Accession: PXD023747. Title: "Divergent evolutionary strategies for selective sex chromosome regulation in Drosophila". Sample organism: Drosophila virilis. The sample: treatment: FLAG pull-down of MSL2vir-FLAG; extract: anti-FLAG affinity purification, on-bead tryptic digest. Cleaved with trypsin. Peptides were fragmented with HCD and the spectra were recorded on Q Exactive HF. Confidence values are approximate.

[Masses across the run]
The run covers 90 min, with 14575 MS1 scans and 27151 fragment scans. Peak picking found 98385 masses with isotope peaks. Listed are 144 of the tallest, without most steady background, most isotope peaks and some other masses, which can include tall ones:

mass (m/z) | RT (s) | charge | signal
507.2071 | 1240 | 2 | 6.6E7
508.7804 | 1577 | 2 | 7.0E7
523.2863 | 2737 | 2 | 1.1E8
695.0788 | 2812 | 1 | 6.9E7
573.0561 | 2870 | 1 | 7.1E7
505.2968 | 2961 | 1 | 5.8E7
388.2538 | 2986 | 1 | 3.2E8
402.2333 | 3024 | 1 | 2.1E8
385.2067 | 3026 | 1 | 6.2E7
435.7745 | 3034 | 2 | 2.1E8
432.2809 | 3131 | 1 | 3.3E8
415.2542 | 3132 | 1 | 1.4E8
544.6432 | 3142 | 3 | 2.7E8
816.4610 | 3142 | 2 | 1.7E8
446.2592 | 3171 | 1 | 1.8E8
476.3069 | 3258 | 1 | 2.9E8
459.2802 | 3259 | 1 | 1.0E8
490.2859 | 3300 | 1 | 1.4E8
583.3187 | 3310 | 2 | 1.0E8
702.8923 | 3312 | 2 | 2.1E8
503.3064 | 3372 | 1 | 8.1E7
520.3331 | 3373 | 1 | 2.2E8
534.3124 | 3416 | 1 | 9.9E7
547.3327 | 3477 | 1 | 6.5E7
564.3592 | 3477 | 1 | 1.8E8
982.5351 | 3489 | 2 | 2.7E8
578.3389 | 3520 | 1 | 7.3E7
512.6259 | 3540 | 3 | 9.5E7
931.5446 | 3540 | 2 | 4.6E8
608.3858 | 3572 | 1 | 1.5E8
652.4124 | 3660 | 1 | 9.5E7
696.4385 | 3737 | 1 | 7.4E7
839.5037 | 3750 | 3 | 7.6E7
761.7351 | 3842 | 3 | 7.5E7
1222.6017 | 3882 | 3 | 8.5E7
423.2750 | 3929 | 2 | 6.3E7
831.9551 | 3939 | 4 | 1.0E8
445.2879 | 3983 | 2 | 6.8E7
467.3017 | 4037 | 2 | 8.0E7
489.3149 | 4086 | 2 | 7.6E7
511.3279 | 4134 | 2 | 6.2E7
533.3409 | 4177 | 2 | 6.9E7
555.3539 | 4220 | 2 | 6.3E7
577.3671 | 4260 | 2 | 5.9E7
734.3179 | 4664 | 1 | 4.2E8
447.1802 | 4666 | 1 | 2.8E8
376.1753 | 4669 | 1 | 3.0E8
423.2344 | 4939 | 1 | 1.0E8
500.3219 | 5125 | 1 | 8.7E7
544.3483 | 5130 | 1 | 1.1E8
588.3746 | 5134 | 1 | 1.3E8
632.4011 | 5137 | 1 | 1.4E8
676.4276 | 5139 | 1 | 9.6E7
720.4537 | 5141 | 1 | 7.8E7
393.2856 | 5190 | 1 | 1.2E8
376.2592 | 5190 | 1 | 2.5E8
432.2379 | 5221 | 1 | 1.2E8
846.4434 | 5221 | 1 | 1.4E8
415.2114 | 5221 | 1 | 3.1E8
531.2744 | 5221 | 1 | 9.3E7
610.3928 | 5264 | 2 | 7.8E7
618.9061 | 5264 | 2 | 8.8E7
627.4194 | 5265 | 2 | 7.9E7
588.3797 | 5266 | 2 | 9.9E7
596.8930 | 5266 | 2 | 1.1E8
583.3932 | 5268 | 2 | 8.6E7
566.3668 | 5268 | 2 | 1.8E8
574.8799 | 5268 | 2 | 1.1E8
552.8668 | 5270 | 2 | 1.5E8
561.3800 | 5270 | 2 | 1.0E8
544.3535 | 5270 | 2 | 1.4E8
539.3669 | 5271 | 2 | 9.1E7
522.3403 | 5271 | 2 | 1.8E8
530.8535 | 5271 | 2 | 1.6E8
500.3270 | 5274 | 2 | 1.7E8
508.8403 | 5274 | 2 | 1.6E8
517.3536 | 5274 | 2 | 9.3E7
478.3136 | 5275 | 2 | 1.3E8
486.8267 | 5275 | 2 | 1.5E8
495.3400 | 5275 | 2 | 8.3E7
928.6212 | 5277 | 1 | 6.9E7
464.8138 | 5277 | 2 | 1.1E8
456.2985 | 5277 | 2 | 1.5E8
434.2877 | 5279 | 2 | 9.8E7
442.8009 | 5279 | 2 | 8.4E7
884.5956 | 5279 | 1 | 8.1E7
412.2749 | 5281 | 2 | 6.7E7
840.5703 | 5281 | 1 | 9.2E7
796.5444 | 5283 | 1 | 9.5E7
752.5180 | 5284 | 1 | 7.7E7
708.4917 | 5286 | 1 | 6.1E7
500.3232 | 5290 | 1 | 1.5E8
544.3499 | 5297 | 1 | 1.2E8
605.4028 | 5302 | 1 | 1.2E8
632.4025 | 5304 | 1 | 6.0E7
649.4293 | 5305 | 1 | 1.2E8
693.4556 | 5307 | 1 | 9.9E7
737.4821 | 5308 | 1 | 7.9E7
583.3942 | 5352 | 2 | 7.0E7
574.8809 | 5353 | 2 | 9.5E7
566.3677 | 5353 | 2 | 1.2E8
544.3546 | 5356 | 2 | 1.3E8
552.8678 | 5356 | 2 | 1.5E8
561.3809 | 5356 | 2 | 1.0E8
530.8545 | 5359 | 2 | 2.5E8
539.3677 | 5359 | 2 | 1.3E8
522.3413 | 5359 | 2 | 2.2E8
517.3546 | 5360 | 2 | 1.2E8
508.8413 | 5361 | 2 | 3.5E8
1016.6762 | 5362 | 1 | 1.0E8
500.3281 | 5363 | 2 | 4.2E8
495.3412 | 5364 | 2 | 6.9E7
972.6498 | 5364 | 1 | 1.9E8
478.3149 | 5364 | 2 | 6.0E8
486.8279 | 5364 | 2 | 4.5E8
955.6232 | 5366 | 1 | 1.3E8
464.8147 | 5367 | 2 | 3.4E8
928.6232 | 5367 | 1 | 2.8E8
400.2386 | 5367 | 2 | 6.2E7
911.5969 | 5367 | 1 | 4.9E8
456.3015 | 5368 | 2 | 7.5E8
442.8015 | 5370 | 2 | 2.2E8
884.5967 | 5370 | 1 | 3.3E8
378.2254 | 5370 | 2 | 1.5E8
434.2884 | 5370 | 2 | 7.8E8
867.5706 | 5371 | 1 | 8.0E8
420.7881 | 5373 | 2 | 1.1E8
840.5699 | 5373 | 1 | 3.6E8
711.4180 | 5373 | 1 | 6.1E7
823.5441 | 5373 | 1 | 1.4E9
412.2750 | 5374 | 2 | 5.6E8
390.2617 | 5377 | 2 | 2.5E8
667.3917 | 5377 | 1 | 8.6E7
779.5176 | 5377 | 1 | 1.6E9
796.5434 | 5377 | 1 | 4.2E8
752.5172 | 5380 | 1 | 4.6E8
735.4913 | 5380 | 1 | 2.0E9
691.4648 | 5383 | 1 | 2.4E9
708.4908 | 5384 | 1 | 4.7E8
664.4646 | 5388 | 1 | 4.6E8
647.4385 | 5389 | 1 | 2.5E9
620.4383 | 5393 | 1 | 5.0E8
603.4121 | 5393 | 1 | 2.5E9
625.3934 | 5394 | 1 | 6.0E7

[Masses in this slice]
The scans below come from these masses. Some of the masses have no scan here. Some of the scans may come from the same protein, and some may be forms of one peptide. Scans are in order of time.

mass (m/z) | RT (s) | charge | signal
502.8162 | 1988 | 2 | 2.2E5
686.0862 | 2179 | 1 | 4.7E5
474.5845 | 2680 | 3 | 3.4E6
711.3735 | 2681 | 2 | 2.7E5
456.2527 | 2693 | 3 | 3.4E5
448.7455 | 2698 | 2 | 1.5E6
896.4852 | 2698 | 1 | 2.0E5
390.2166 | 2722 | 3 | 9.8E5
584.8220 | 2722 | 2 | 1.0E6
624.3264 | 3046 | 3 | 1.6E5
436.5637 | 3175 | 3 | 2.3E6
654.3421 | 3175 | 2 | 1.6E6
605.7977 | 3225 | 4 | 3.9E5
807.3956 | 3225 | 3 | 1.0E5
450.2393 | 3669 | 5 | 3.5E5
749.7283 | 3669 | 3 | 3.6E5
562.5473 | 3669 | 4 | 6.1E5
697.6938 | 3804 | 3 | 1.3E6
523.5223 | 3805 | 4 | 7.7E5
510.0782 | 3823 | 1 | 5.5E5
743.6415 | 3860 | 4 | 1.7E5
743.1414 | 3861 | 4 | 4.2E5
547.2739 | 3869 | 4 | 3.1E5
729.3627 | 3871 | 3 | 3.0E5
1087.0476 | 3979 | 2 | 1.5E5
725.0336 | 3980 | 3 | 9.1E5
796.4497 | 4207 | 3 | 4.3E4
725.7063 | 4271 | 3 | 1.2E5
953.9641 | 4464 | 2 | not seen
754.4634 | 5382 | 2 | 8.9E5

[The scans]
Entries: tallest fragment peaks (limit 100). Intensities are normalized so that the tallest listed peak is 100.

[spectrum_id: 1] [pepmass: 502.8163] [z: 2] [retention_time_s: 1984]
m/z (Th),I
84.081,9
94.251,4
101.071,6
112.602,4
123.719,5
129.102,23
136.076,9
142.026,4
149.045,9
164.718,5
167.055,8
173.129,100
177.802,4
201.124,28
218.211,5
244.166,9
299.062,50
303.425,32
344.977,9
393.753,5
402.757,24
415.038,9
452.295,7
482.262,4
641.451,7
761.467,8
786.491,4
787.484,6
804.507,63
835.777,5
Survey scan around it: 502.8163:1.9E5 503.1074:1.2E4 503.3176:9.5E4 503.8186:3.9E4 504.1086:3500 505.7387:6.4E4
Fragment ions:
244.166  y2+
641.451  y5+
804.507  y6+
402.757  y6++
452.295  y7++
201.124  b2+
761.467  b6+
129.102  y1-H2O+
787.484  y6-NH3+
173.129  a2+
84.081  immonium K-NH3
136.076  immonium Y
Possible peptides: {"TVYLRKPK": 0.80, "anything else": 0.20}

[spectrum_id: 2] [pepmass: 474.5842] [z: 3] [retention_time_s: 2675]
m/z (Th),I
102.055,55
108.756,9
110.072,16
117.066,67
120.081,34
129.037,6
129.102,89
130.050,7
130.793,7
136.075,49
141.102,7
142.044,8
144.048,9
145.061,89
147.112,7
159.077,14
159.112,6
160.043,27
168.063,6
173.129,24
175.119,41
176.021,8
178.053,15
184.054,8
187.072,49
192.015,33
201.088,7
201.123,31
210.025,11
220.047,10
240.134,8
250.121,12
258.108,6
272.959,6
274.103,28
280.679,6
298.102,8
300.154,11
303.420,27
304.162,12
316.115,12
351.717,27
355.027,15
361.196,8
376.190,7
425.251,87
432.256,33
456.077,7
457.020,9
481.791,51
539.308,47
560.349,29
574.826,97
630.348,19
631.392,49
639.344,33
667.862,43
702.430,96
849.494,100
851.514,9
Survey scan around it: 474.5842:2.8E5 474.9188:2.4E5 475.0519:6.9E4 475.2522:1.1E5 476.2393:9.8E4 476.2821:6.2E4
Fragment ions:
175.119  y1+
304.162  y2+
432.256  y3+
560.349  y4+
280.679  y4++
631.392  y5+
702.430  y6+
351.717  y6++
849.494  y7+
425.251  y7++
481.791  y8++
539.308  y9++
574.826  y10++
639.344  y11++
667.862  y12++
145.061  b2+
274.103  b3+
630.348  y11-H2O++
117.066  a2+
159.077  int(GE-CO)
187.072  int(GE)
201.088  int(EA)
258.108  int(GEA)
298.102  int(EAD-H2O)
300.154  int(ADI)
316.115  int(EAD)
376.190  int(DIF)
102.055  immonium E
120.081  immonium F
Possible peptides: {"SGEADIFAAKKER": 0.99}

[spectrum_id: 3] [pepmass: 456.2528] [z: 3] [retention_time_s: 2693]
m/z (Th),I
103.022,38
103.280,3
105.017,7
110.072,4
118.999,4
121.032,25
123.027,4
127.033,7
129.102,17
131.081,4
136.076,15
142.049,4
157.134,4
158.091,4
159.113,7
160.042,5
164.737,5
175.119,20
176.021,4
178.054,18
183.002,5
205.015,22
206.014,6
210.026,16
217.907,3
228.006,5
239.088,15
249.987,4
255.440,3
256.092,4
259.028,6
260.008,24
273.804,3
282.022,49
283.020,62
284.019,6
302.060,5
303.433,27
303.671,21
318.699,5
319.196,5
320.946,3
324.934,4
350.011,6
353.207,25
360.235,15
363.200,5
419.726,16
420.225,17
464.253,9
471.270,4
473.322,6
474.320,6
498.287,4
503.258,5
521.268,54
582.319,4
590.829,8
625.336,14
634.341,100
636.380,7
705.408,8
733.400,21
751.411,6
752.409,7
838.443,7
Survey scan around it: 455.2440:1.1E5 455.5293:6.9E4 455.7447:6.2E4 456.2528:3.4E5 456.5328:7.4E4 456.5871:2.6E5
Fragment ions:
175.119  y1+
363.200  y3+
464.253  y4+
521.268  y5+
590.829  y10++
471.270  b4+
634.341  b5+
733.400  b6+
158.091  y1-NH3+
503.258  y5-H2O+
582.319  y10-NH3++
625.336  y11-H2O++
159.113  a2+
705.408  a6+
136.076  immonium Y
Possible peptides: {"VSQRYVIGTSTR": 0.99}

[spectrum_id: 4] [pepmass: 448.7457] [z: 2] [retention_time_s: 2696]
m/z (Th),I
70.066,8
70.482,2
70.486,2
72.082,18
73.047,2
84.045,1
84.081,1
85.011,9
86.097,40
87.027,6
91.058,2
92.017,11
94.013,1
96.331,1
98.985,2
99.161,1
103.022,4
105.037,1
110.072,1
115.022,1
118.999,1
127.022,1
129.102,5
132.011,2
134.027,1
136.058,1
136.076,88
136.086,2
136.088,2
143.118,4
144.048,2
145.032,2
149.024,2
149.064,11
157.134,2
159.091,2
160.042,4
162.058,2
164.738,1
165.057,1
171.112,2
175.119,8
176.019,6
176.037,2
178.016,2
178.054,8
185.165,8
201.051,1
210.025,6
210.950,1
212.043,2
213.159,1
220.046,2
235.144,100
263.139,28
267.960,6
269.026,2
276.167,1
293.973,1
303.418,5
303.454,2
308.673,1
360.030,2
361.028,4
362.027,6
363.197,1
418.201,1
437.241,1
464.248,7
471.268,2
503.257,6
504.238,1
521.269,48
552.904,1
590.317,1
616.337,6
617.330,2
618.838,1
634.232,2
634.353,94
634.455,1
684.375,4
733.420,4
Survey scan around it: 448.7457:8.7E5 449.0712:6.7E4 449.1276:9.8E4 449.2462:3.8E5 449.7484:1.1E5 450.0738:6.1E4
Against scan 3, this peptide measures about 470.26 Da lighter. Shared peaks include scan 3's y1+, y3+, y4+ and y5+. Moved by the same mass: scan 3's b6+ to 263.139 (b2+ here).
Fragment ions:
175.119  y1+
276.167  y2+
363.197  y3+
464.248  y4+
521.269  y5+
634.353  y6+
733.420  y7+
263.139  b2+
503.257  y5-H2O+
504.238  y5-NH3+
616.337  y6-H2O+
617.330  y6-NH3+
308.673  y6-H2O++
235.144  a2+
143.118  int(IG-CO)
171.112  int(IG)
185.165  int(VI-CO)
213.159  int(VI)
72.082  immonium V
86.097  immonium L/I
136.076  immonium Y
Possible peptides: {"YVIGTSTR": 0.99}

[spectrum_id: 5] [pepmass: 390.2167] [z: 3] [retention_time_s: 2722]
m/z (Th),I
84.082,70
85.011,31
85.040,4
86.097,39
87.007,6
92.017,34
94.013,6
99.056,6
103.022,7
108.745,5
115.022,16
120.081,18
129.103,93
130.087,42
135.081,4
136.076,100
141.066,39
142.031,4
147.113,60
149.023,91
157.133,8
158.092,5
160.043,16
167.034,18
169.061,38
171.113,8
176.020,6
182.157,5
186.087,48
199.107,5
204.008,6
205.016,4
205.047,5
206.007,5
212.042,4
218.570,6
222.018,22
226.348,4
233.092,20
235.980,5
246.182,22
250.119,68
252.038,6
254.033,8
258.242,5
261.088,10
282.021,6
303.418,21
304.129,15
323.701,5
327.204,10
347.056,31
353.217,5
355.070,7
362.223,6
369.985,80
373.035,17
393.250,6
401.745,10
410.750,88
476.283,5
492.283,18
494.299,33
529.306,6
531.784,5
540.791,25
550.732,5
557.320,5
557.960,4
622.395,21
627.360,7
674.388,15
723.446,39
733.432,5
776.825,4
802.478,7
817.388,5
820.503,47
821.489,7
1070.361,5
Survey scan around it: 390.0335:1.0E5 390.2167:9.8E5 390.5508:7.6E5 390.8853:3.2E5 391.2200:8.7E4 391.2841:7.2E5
Fragment ions:
147.113  y1+
246.182  y2+
393.250  y3+
494.299  y4+
622.395  y5+
723.446  y6+
362.223  y6++
820.503  y7+
410.750  y7++
492.283  y8++
186.087  b2+
129.103  y1-H2O+
130.087  y1-NH3+
476.283  y4-H2O+
353.217  y6-H2O++
802.478  y7-H2O+
401.745  y7-H2O++
540.791  y9-NH3++
169.061  b2-NH3+
158.092  a2+
171.113  int(PT-CO)
199.107  int(PT)
327.204  int(PTK)
674.388  int(PTKTFV)
84.082  immonium K-NH3
120.081  immonium F
136.076  immonium Y
Possible peptides: {"ANYPTKTFVK": 0.99}

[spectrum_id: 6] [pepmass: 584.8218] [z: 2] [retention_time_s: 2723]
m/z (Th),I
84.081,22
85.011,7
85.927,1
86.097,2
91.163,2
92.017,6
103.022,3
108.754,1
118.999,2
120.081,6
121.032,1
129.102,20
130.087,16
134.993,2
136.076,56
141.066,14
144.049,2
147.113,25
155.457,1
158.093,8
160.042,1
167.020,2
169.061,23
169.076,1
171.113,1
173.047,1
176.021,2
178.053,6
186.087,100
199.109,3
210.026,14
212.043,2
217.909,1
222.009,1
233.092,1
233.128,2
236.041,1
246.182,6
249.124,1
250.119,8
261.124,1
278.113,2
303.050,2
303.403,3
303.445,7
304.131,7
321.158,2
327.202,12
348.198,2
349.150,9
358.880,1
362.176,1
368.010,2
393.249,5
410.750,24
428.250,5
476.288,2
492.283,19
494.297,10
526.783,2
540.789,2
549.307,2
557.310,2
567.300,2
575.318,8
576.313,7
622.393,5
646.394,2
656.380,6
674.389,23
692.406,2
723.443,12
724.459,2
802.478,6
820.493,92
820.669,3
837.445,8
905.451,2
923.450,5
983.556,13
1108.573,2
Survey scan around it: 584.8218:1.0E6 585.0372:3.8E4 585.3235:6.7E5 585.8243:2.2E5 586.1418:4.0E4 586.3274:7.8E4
Same neutral mass as scan 5, at another charge and at about the same time. The peaks in common include that scan's y2+, y3+, y4+, y5+, y6+, y7+, y7++ and y8++.
Fragment ions:
147.113  y1+
246.182  y2+
393.249  y3+
494.297  y4+
622.393  y5+
723.443  y6+
820.493  y7+
410.750  y7++
983.556  y8+
492.283  y8++
549.307  y9++
186.087  b2+
349.150  b3+
129.102  y1-H2O+
130.087  y1-NH3+
476.288  y4-H2O+
802.478  y7-H2O+
540.789  y9-NH3++
169.061  b2-NH3+
905.451  b8-H2O+
158.093  a2+
321.158  a3+
576.313  prec-NH3++
171.113  int(PT-CO)
199.109  int(PT)
233.128  int(YP-CO)
249.124  int(TF)
250.119  int(NY-CO)
261.124  int(YP)
278.113  int(NY)
327.202  int(PTK)
428.250  int(PTKT)
575.318  int(PTKTF)
674.389  int(PTKTFV)
84.081  immonium K-NH3
120.081  immonium F
136.076  immonium Y
Possible peptides: {"ANYPTKTFVK": 0.99}

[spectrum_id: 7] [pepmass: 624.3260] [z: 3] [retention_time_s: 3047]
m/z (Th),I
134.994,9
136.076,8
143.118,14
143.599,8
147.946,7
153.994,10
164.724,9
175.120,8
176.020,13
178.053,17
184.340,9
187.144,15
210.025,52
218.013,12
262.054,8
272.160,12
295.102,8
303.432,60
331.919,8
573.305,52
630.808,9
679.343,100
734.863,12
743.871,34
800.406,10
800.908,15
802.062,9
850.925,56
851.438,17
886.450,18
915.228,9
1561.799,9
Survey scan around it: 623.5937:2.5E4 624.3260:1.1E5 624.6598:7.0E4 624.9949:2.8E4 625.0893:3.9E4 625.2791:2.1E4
Fragment ions:
175.120  y1+
573.305  y10++
630.808  y11++
679.343  y12++
743.871  y13++
800.406  y14++
850.925  y15++
886.450  y16++
272.160  b3+
734.863  y13-H2O++
143.118  a2+
800.908  y14++ 13C
Possible peptides: {"VATLEPDNRSVQSDLAR": 0.99}

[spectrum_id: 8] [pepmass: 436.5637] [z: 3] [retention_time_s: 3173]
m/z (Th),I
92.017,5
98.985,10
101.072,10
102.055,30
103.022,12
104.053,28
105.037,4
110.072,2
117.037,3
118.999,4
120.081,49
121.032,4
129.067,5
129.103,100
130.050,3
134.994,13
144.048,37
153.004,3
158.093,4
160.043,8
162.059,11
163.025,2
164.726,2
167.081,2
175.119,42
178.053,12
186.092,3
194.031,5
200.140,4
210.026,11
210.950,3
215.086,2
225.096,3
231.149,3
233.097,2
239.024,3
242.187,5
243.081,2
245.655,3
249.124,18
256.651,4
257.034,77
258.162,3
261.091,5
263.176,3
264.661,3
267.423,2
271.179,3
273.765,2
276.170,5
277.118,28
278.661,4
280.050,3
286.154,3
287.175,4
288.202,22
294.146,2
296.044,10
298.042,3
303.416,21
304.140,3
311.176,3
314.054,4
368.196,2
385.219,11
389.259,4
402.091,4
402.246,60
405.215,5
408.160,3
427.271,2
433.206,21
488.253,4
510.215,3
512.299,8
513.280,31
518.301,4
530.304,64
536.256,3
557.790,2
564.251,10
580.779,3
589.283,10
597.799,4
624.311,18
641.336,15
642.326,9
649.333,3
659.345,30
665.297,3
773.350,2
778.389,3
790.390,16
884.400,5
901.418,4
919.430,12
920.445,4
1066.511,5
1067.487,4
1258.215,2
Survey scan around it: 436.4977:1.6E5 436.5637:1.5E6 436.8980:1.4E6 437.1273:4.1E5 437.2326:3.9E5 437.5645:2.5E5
Fragment ions:
175.119  y1+
288.202  y2+
402.246  y3+
530.304  y4+
659.345  y5+
790.390  y6+
919.430  y7+
1066.511  y8+
597.799  y9++
242.187  b2+
389.259  b3+
518.301  b4+
649.333  b5+
778.389  b6+
158.093  y1-NH3+
271.179  y2-NH3+
385.219  y3-NH3+
513.280  y4-NH3+
641.336  y5-H2O+
642.326  y5-NH3+
773.350  y6-NH3+
901.418  y7-H2O+
589.283  y9-NH3++
233.097  int(EM-CO)
243.081  int(EM-H2O)
249.124  int(FE-CO)
261.091  int(EM)
276.170  int(KF)
277.118  int(FE)
405.215  int(KFE)
408.160  int(FEM)
536.256  int(KFEM)
101.072  immonium Q
102.055  immonium E
104.053  immonium M
120.081  immonium F
Possible peptides: {"IKFEMEQNLR": 0.99}

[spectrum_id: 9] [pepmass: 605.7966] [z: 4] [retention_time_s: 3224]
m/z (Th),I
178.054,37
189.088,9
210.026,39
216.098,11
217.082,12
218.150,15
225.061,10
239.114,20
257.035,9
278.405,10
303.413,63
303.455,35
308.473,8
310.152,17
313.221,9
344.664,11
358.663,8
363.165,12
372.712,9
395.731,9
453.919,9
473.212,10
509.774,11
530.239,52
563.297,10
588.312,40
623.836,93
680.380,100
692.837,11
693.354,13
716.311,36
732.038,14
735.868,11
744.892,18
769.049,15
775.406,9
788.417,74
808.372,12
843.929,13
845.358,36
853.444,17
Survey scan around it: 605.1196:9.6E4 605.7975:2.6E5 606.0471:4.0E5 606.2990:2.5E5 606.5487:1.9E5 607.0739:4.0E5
Fragment ions:
218.150  y2+
588.312  y10++
623.836  y11++
680.380  y12++
453.919  y12+++
744.892  y13++
788.417  y14++
239.114  b2+
310.152  b3+
473.212  b4+
530.239  b5+
716.311  b6+
358.663  b6++
845.358  b7+
843.929  y15-H2O++
808.372  b14-H2O++
189.088  int(ES-CO)
217.082  int(ES)
Possible peptides: {"THAYGWESELAMEKARDQVAK": 0.99}

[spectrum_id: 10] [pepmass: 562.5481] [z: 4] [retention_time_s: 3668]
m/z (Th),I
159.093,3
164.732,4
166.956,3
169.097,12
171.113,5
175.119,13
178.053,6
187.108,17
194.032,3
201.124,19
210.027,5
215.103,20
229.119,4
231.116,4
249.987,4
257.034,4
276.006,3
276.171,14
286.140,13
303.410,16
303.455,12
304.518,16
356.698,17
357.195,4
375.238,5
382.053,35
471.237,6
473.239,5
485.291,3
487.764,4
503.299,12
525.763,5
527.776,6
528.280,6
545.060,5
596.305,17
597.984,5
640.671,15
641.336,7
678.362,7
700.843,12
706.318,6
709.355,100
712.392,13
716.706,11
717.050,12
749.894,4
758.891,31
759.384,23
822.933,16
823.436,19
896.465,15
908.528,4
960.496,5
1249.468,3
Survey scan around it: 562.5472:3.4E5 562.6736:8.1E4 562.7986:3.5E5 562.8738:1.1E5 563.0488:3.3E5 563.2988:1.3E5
Fragment ions:
175.119  y1+
712.392  y5+
356.698  y5++
471.237  y7++
527.776  y8++
596.305  y9++
709.355  y11++
473.239  y11+++
758.891  y12++
822.933  y13++
896.465  y14++
597.984  y14+++
960.496  y16++
640.671  y16+++
678.362  y17+++
716.706  y18+++
215.103  b2+
700.843  y11-NH3++
759.384  b14-H2O++
187.108  a2+
171.113  int(LG)
201.124  int(DL-CO)
229.119  int(DL)
276.171  int(FK)
286.140  int(DLG)
375.238  int(FKV)
706.318  int(PEHLND)
528.280  y8++ 13C
823.436  y13++ 13C
Possible peptides: {"VDLGAFKVPEHLNDAYFRR": 0.99}

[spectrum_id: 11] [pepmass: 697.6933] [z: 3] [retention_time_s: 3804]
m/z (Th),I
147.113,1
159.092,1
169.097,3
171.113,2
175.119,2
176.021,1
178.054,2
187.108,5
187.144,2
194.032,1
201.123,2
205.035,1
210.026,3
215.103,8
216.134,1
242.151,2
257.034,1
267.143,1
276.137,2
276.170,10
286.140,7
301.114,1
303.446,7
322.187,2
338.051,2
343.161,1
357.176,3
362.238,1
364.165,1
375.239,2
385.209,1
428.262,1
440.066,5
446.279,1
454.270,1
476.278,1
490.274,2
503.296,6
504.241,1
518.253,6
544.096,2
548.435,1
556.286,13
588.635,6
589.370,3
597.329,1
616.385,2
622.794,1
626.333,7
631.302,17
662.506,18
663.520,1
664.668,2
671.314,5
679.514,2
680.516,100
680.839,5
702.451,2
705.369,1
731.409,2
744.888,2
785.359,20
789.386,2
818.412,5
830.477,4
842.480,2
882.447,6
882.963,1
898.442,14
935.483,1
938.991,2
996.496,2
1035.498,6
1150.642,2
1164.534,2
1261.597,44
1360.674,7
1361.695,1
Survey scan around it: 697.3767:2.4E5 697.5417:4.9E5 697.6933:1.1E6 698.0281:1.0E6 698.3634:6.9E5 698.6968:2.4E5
Against scan 10, the neutral mass is about 156.11 Da lighter. Recurring here: that scan's b2+ and y1+. Moved by the same mass, divided by the ion's charge: scan 10's y5+ to 556.286 (y4+ here), y9++ to 518.253 (y8++ here), y11++ to 631.302 (y10++ here), y12++ to 680.839 (y11++ here), y13++ to 744.888 (y12++ here).
Fragment ions:
175.119  y1+
322.187  y2+
556.286  y4+
671.314  y5+
785.359  y6+
898.442  y7+
1035.498  y8+
518.253  y8++
1164.534  y9+
1261.597  y10+
631.302  y10++
1360.674  y11+
680.839  y11++
744.888  y12++
818.412  y13++
882.447  y15++
588.635  y15+++
938.991  y16++
626.333  y16+++
996.496  y17++
664.668  y17+++
215.103  b2+
385.209  b4+
731.409  b7+
830.477  b8+
622.794  y10-NH3++
187.108  a2+
171.113  int(LG)
242.151  int(LGA)
276.137  int(GAF)
276.170  int(FK)
286.140  int(DLG)
301.114  int(NDA)
343.161  int(LND)
357.176  int(DLGA)
364.165  int(PEH)
375.239  int(FKV)
446.279  int(AFKV)
454.270  int(KVPE)
Possible peptides: {"VDLGAFKVPEHLNDAYFR": 0.99}

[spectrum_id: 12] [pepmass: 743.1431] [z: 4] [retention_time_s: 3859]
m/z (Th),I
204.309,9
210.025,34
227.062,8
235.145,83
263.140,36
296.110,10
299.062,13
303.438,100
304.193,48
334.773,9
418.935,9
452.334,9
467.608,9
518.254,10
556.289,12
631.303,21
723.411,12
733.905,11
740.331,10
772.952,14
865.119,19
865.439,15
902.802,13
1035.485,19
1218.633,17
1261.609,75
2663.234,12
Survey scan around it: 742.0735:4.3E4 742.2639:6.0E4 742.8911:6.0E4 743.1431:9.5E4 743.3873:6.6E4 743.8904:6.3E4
Fragment ions:
556.289  y4+
1035.485  y8+
518.254  y8++
1261.609  y10+
631.303  y10++
865.119  y23+++
902.802  y24+++
263.140  b2+
235.145  a2+
Possible peptides: {"YVIGTSTRVDLGAFKVPEHLNDAYFR via the M+1 peak": 0.60, "anything else": 0.40}

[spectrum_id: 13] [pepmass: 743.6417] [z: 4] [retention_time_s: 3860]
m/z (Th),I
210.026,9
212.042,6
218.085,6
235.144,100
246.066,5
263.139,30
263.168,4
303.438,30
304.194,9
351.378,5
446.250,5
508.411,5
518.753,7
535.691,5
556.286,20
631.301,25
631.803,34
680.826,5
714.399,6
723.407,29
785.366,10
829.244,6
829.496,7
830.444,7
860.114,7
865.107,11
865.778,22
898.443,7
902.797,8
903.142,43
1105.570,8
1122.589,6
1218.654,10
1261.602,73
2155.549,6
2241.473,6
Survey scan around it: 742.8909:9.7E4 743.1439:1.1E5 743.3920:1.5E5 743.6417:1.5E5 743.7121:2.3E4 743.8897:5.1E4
Fragment ions:
556.286  y4+
785.366  y6+
898.443  y7+
1261.602  y10+
631.301  y10++
680.826  y11++
865.107  y23+++
902.797  y24+++
263.139  b2+
235.144  a2+
631.803  y10++ 13C
Possible peptides: {"YVIGTSTRVDLGAFKVPEHLNDAYFR via the M+3 peak": 0.90}

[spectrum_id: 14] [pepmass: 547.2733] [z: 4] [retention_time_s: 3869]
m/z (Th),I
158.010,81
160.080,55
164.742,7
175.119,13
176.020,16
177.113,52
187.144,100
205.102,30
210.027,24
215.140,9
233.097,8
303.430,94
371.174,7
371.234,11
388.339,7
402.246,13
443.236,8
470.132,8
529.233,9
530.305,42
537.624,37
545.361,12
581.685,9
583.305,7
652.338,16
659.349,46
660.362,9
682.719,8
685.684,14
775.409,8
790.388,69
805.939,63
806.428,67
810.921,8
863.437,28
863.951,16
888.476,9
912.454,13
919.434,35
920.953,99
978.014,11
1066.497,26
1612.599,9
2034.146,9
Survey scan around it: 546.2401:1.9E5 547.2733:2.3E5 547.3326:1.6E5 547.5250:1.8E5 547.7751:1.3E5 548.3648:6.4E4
Relative to scan 8, this peptide measures about 878.39 Da heavier. The peaks in common include that scan's y1+, y3+, y4+, y5+, y6+, y7+ and y8+.
Fragment ions:
175.119  y1+
402.246  y3+
530.305  y4+
659.349  y5+
790.388  y6+
919.434  y7+
1066.497  y8+
805.939  y12++
537.624  y12+++
863.437  y13++
920.953  y14++
685.684  y16+++
233.097  b2+
912.454  y14-NH3++
205.102  a2+
187.144  int(TL-CO)
215.140  int(TL)
545.361  int(FRIK)
Possible peptides: {"MTLDDFRIKFEMEQNLR": 0.99}

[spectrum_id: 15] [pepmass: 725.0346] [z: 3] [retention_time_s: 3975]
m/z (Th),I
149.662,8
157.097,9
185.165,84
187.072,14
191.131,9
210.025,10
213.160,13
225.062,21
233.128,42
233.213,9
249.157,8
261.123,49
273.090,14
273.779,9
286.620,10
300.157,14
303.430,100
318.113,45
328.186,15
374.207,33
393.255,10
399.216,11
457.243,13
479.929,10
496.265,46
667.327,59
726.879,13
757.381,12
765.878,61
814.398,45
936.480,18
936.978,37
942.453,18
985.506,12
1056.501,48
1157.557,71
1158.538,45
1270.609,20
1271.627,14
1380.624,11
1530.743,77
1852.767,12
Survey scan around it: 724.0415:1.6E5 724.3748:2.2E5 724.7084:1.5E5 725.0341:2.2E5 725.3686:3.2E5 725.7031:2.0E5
Fragment ions:
496.265  y4+
667.327  y6+
814.398  y7+
942.453  y8+
1056.501  y9+
1157.557  y10+
1270.609  y11+
1530.743  y13+
765.878  y13++
213.160  b2+
328.186  b3+
399.216  b4+
185.165  a2+
187.072  int(DA)
233.128  int(PY-CO)
261.123  int(PY)
300.157  int(LDA)
318.113  int(DAM)
374.207  int(LPY)
457.243  int(LTNQ)
Possible peptides: {"VLDAMLPYLTNQFGNPHSR": 0.99}

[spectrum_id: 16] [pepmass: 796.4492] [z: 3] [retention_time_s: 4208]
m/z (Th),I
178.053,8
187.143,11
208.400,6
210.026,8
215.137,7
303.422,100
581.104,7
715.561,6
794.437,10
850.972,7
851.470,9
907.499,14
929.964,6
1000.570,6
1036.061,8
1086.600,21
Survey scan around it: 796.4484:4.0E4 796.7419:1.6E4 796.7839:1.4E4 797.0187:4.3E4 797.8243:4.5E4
Fragment ions:
1086.600  y9+
794.437  y14++
850.972  y15++
907.499  y16++
1036.061  y19++
215.137  b2+
187.143  a2+
851.470  y15++ 13C
Possible peptides: {"TLTSGLLLVTGPFALNSC(cam)PLRR via the M+1 peak": 0.90}

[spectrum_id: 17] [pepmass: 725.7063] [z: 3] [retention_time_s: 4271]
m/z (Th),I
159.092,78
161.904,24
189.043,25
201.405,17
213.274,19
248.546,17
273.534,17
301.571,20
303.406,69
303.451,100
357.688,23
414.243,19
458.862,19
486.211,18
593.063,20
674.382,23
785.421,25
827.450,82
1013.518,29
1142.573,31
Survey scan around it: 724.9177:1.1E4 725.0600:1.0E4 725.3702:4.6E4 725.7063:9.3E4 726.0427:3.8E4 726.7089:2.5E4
Fragment ions:
674.382  y6+
357.688  b6++
827.450  b7+
1013.518  b8+
1142.573  b9+
785.421  y7-NH3+
159.092  immonium W
Possible peptides: {"LREMSPLWEMVQEGIDIK via the M+1 peak": 0.90}

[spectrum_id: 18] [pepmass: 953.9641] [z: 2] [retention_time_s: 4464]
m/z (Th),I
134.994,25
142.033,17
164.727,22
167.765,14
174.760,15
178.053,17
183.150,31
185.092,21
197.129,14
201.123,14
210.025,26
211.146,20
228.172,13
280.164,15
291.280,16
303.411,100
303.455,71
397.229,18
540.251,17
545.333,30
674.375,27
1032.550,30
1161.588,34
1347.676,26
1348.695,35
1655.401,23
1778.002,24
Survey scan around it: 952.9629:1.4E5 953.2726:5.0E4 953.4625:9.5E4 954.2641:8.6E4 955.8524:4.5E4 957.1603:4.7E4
Fragment ions:
545.333  y5+
674.375  y6+
1032.550  y9+
1161.588  y10+
1347.676  y11+
540.251  b5-H2O+
397.229  int(PLW)
Possible peptides: {"EMSPLWEMVQEGIDIK via the M+2 peak": 0.90}

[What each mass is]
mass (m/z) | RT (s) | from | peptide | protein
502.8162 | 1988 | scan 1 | TVYLRKPK (uncertain) | Large ribosomal subunit protein eL6 (B4M101), if the peptide is right
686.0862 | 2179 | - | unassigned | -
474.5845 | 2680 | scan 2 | SGEADIFAAKKER | Large ribosomal subunit protein eL6 (B4M101)
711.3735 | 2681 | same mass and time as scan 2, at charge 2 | SGEADIFAAKKER | Large ribosomal subunit protein eL6 (B4M101)
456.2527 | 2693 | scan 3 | VSQRYVIGTSTR | Large ribosomal subunit protein eL6 (B4M101)
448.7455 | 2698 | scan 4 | YVIGTSTR | Large ribosomal subunit protein eL6 (B4M101)
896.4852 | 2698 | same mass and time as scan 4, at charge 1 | YVIGTSTR | Large ribosomal subunit protein eL6 (B4M101)
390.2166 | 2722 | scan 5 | ANYPTKTFVK | Large ribosomal subunit protein eL6 (B4M101)
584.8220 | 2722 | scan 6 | ANYPTKTFVK | Large ribosomal subunit protein eL6 (B4M101)
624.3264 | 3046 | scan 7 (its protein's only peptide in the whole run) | VATLEPDNRSVQSDLAR | peptidylprolyl isomerase (B4LMK6) (rests on one peptide)
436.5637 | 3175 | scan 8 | IKFEMEQNLR | KRT9 of Homo sapiens (or a close relative), a contaminant
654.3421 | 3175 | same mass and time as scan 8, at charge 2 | IKFEMEQNLR | KRT9 of Homo sapiens (or a close relative), a contaminant
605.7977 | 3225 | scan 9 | THAYGWESELAMEKARDQVAK | cysteine desulfurase (B4LQW5)
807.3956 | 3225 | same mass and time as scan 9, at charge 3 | THAYGWESELAMEKARDQVAK | cysteine desulfurase (B4LQW5)
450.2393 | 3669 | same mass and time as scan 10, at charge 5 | VDLGAFKVPEHLNDAYFRR | Large ribosomal subunit protein eL6 (B4M101)
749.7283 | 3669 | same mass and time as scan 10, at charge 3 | VDLGAFKVPEHLNDAYFRR | Large ribosomal subunit protein eL6 (B4M101)
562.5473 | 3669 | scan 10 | VDLGAFKVPEHLNDAYFRR | Large ribosomal subunit protein eL6 (B4M101)
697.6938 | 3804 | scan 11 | VDLGAFKVPEHLNDAYFR | Large ribosomal subunit protein eL6 (B4M101)
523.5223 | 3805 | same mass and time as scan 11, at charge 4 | VDLGAFKVPEHLNDAYFR | Large ribosomal subunit protein eL6 (B4M101)
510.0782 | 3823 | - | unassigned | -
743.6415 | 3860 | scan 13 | YVIGTSTRVDLGAFKVPEHLNDAYFR via the M+3 peak | Large ribosomal subunit protein eL6 (B4M101)
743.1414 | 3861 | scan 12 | YVIGTSTRVDLGAFKVPEHLNDAYFR via the M+1 peak (uncertain) | Large ribosomal subunit protein eL6 (B4M101), if the peptide is right
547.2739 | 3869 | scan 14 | MTLDDFRIKFEMEQNLR | KRT9 of Homo sapiens (or a close relative), a contaminant
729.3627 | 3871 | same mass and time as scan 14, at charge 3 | MTLDDFRIKFEMEQNLR | KRT9 of Homo sapiens (or a close relative), a contaminant
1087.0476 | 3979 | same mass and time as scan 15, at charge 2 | VLDAMLPYLTNQFGNPHSR | cysteine desulfurase (B4LQW5)
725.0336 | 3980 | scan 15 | VLDAMLPYLTNQFGNPHSR | cysteine desulfurase (B4LQW5)
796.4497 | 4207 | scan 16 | TLTSGLLLVTGPFALNSC(cam)PLRR via the M+1 peak | Large ribosomal subunit protein eL6 (B4M101)
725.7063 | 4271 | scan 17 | LREMSPLWEMVQEGIDIK via the M+1 peak | cysteine desulfurase (B4LQW5)
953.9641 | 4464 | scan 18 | EMSPLWEMVQEGIDIK via the M+2 peak | cysteine desulfurase (B4LQW5)
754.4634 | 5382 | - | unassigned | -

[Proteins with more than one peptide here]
- Scans 2, 3, 4, 5, 6, 10, 11, 13 and 16: 8 peptides of Large ribosomal subunit protein eL6 (Dvir\GJ24129, B4M101). These scans cover residues 86-95, 137-189 and 198-210 of its 262 residues. Scans 1 and 12 may belong here too.
- Scans 8 and 14: 2 peptides of Keratin, type I cytoskeletal 9 (KRT9, P35527, Homo sapiens), a common contaminant. These scans cover residues 234-250 of its 623 residues.
- Scans 9, 15, 17 and 18: 4 peptides of cysteine desulfurase (Dvir\GJ17504, B4LQW5). These scans cover residues 83-122 and 443-460 of its 467 residues.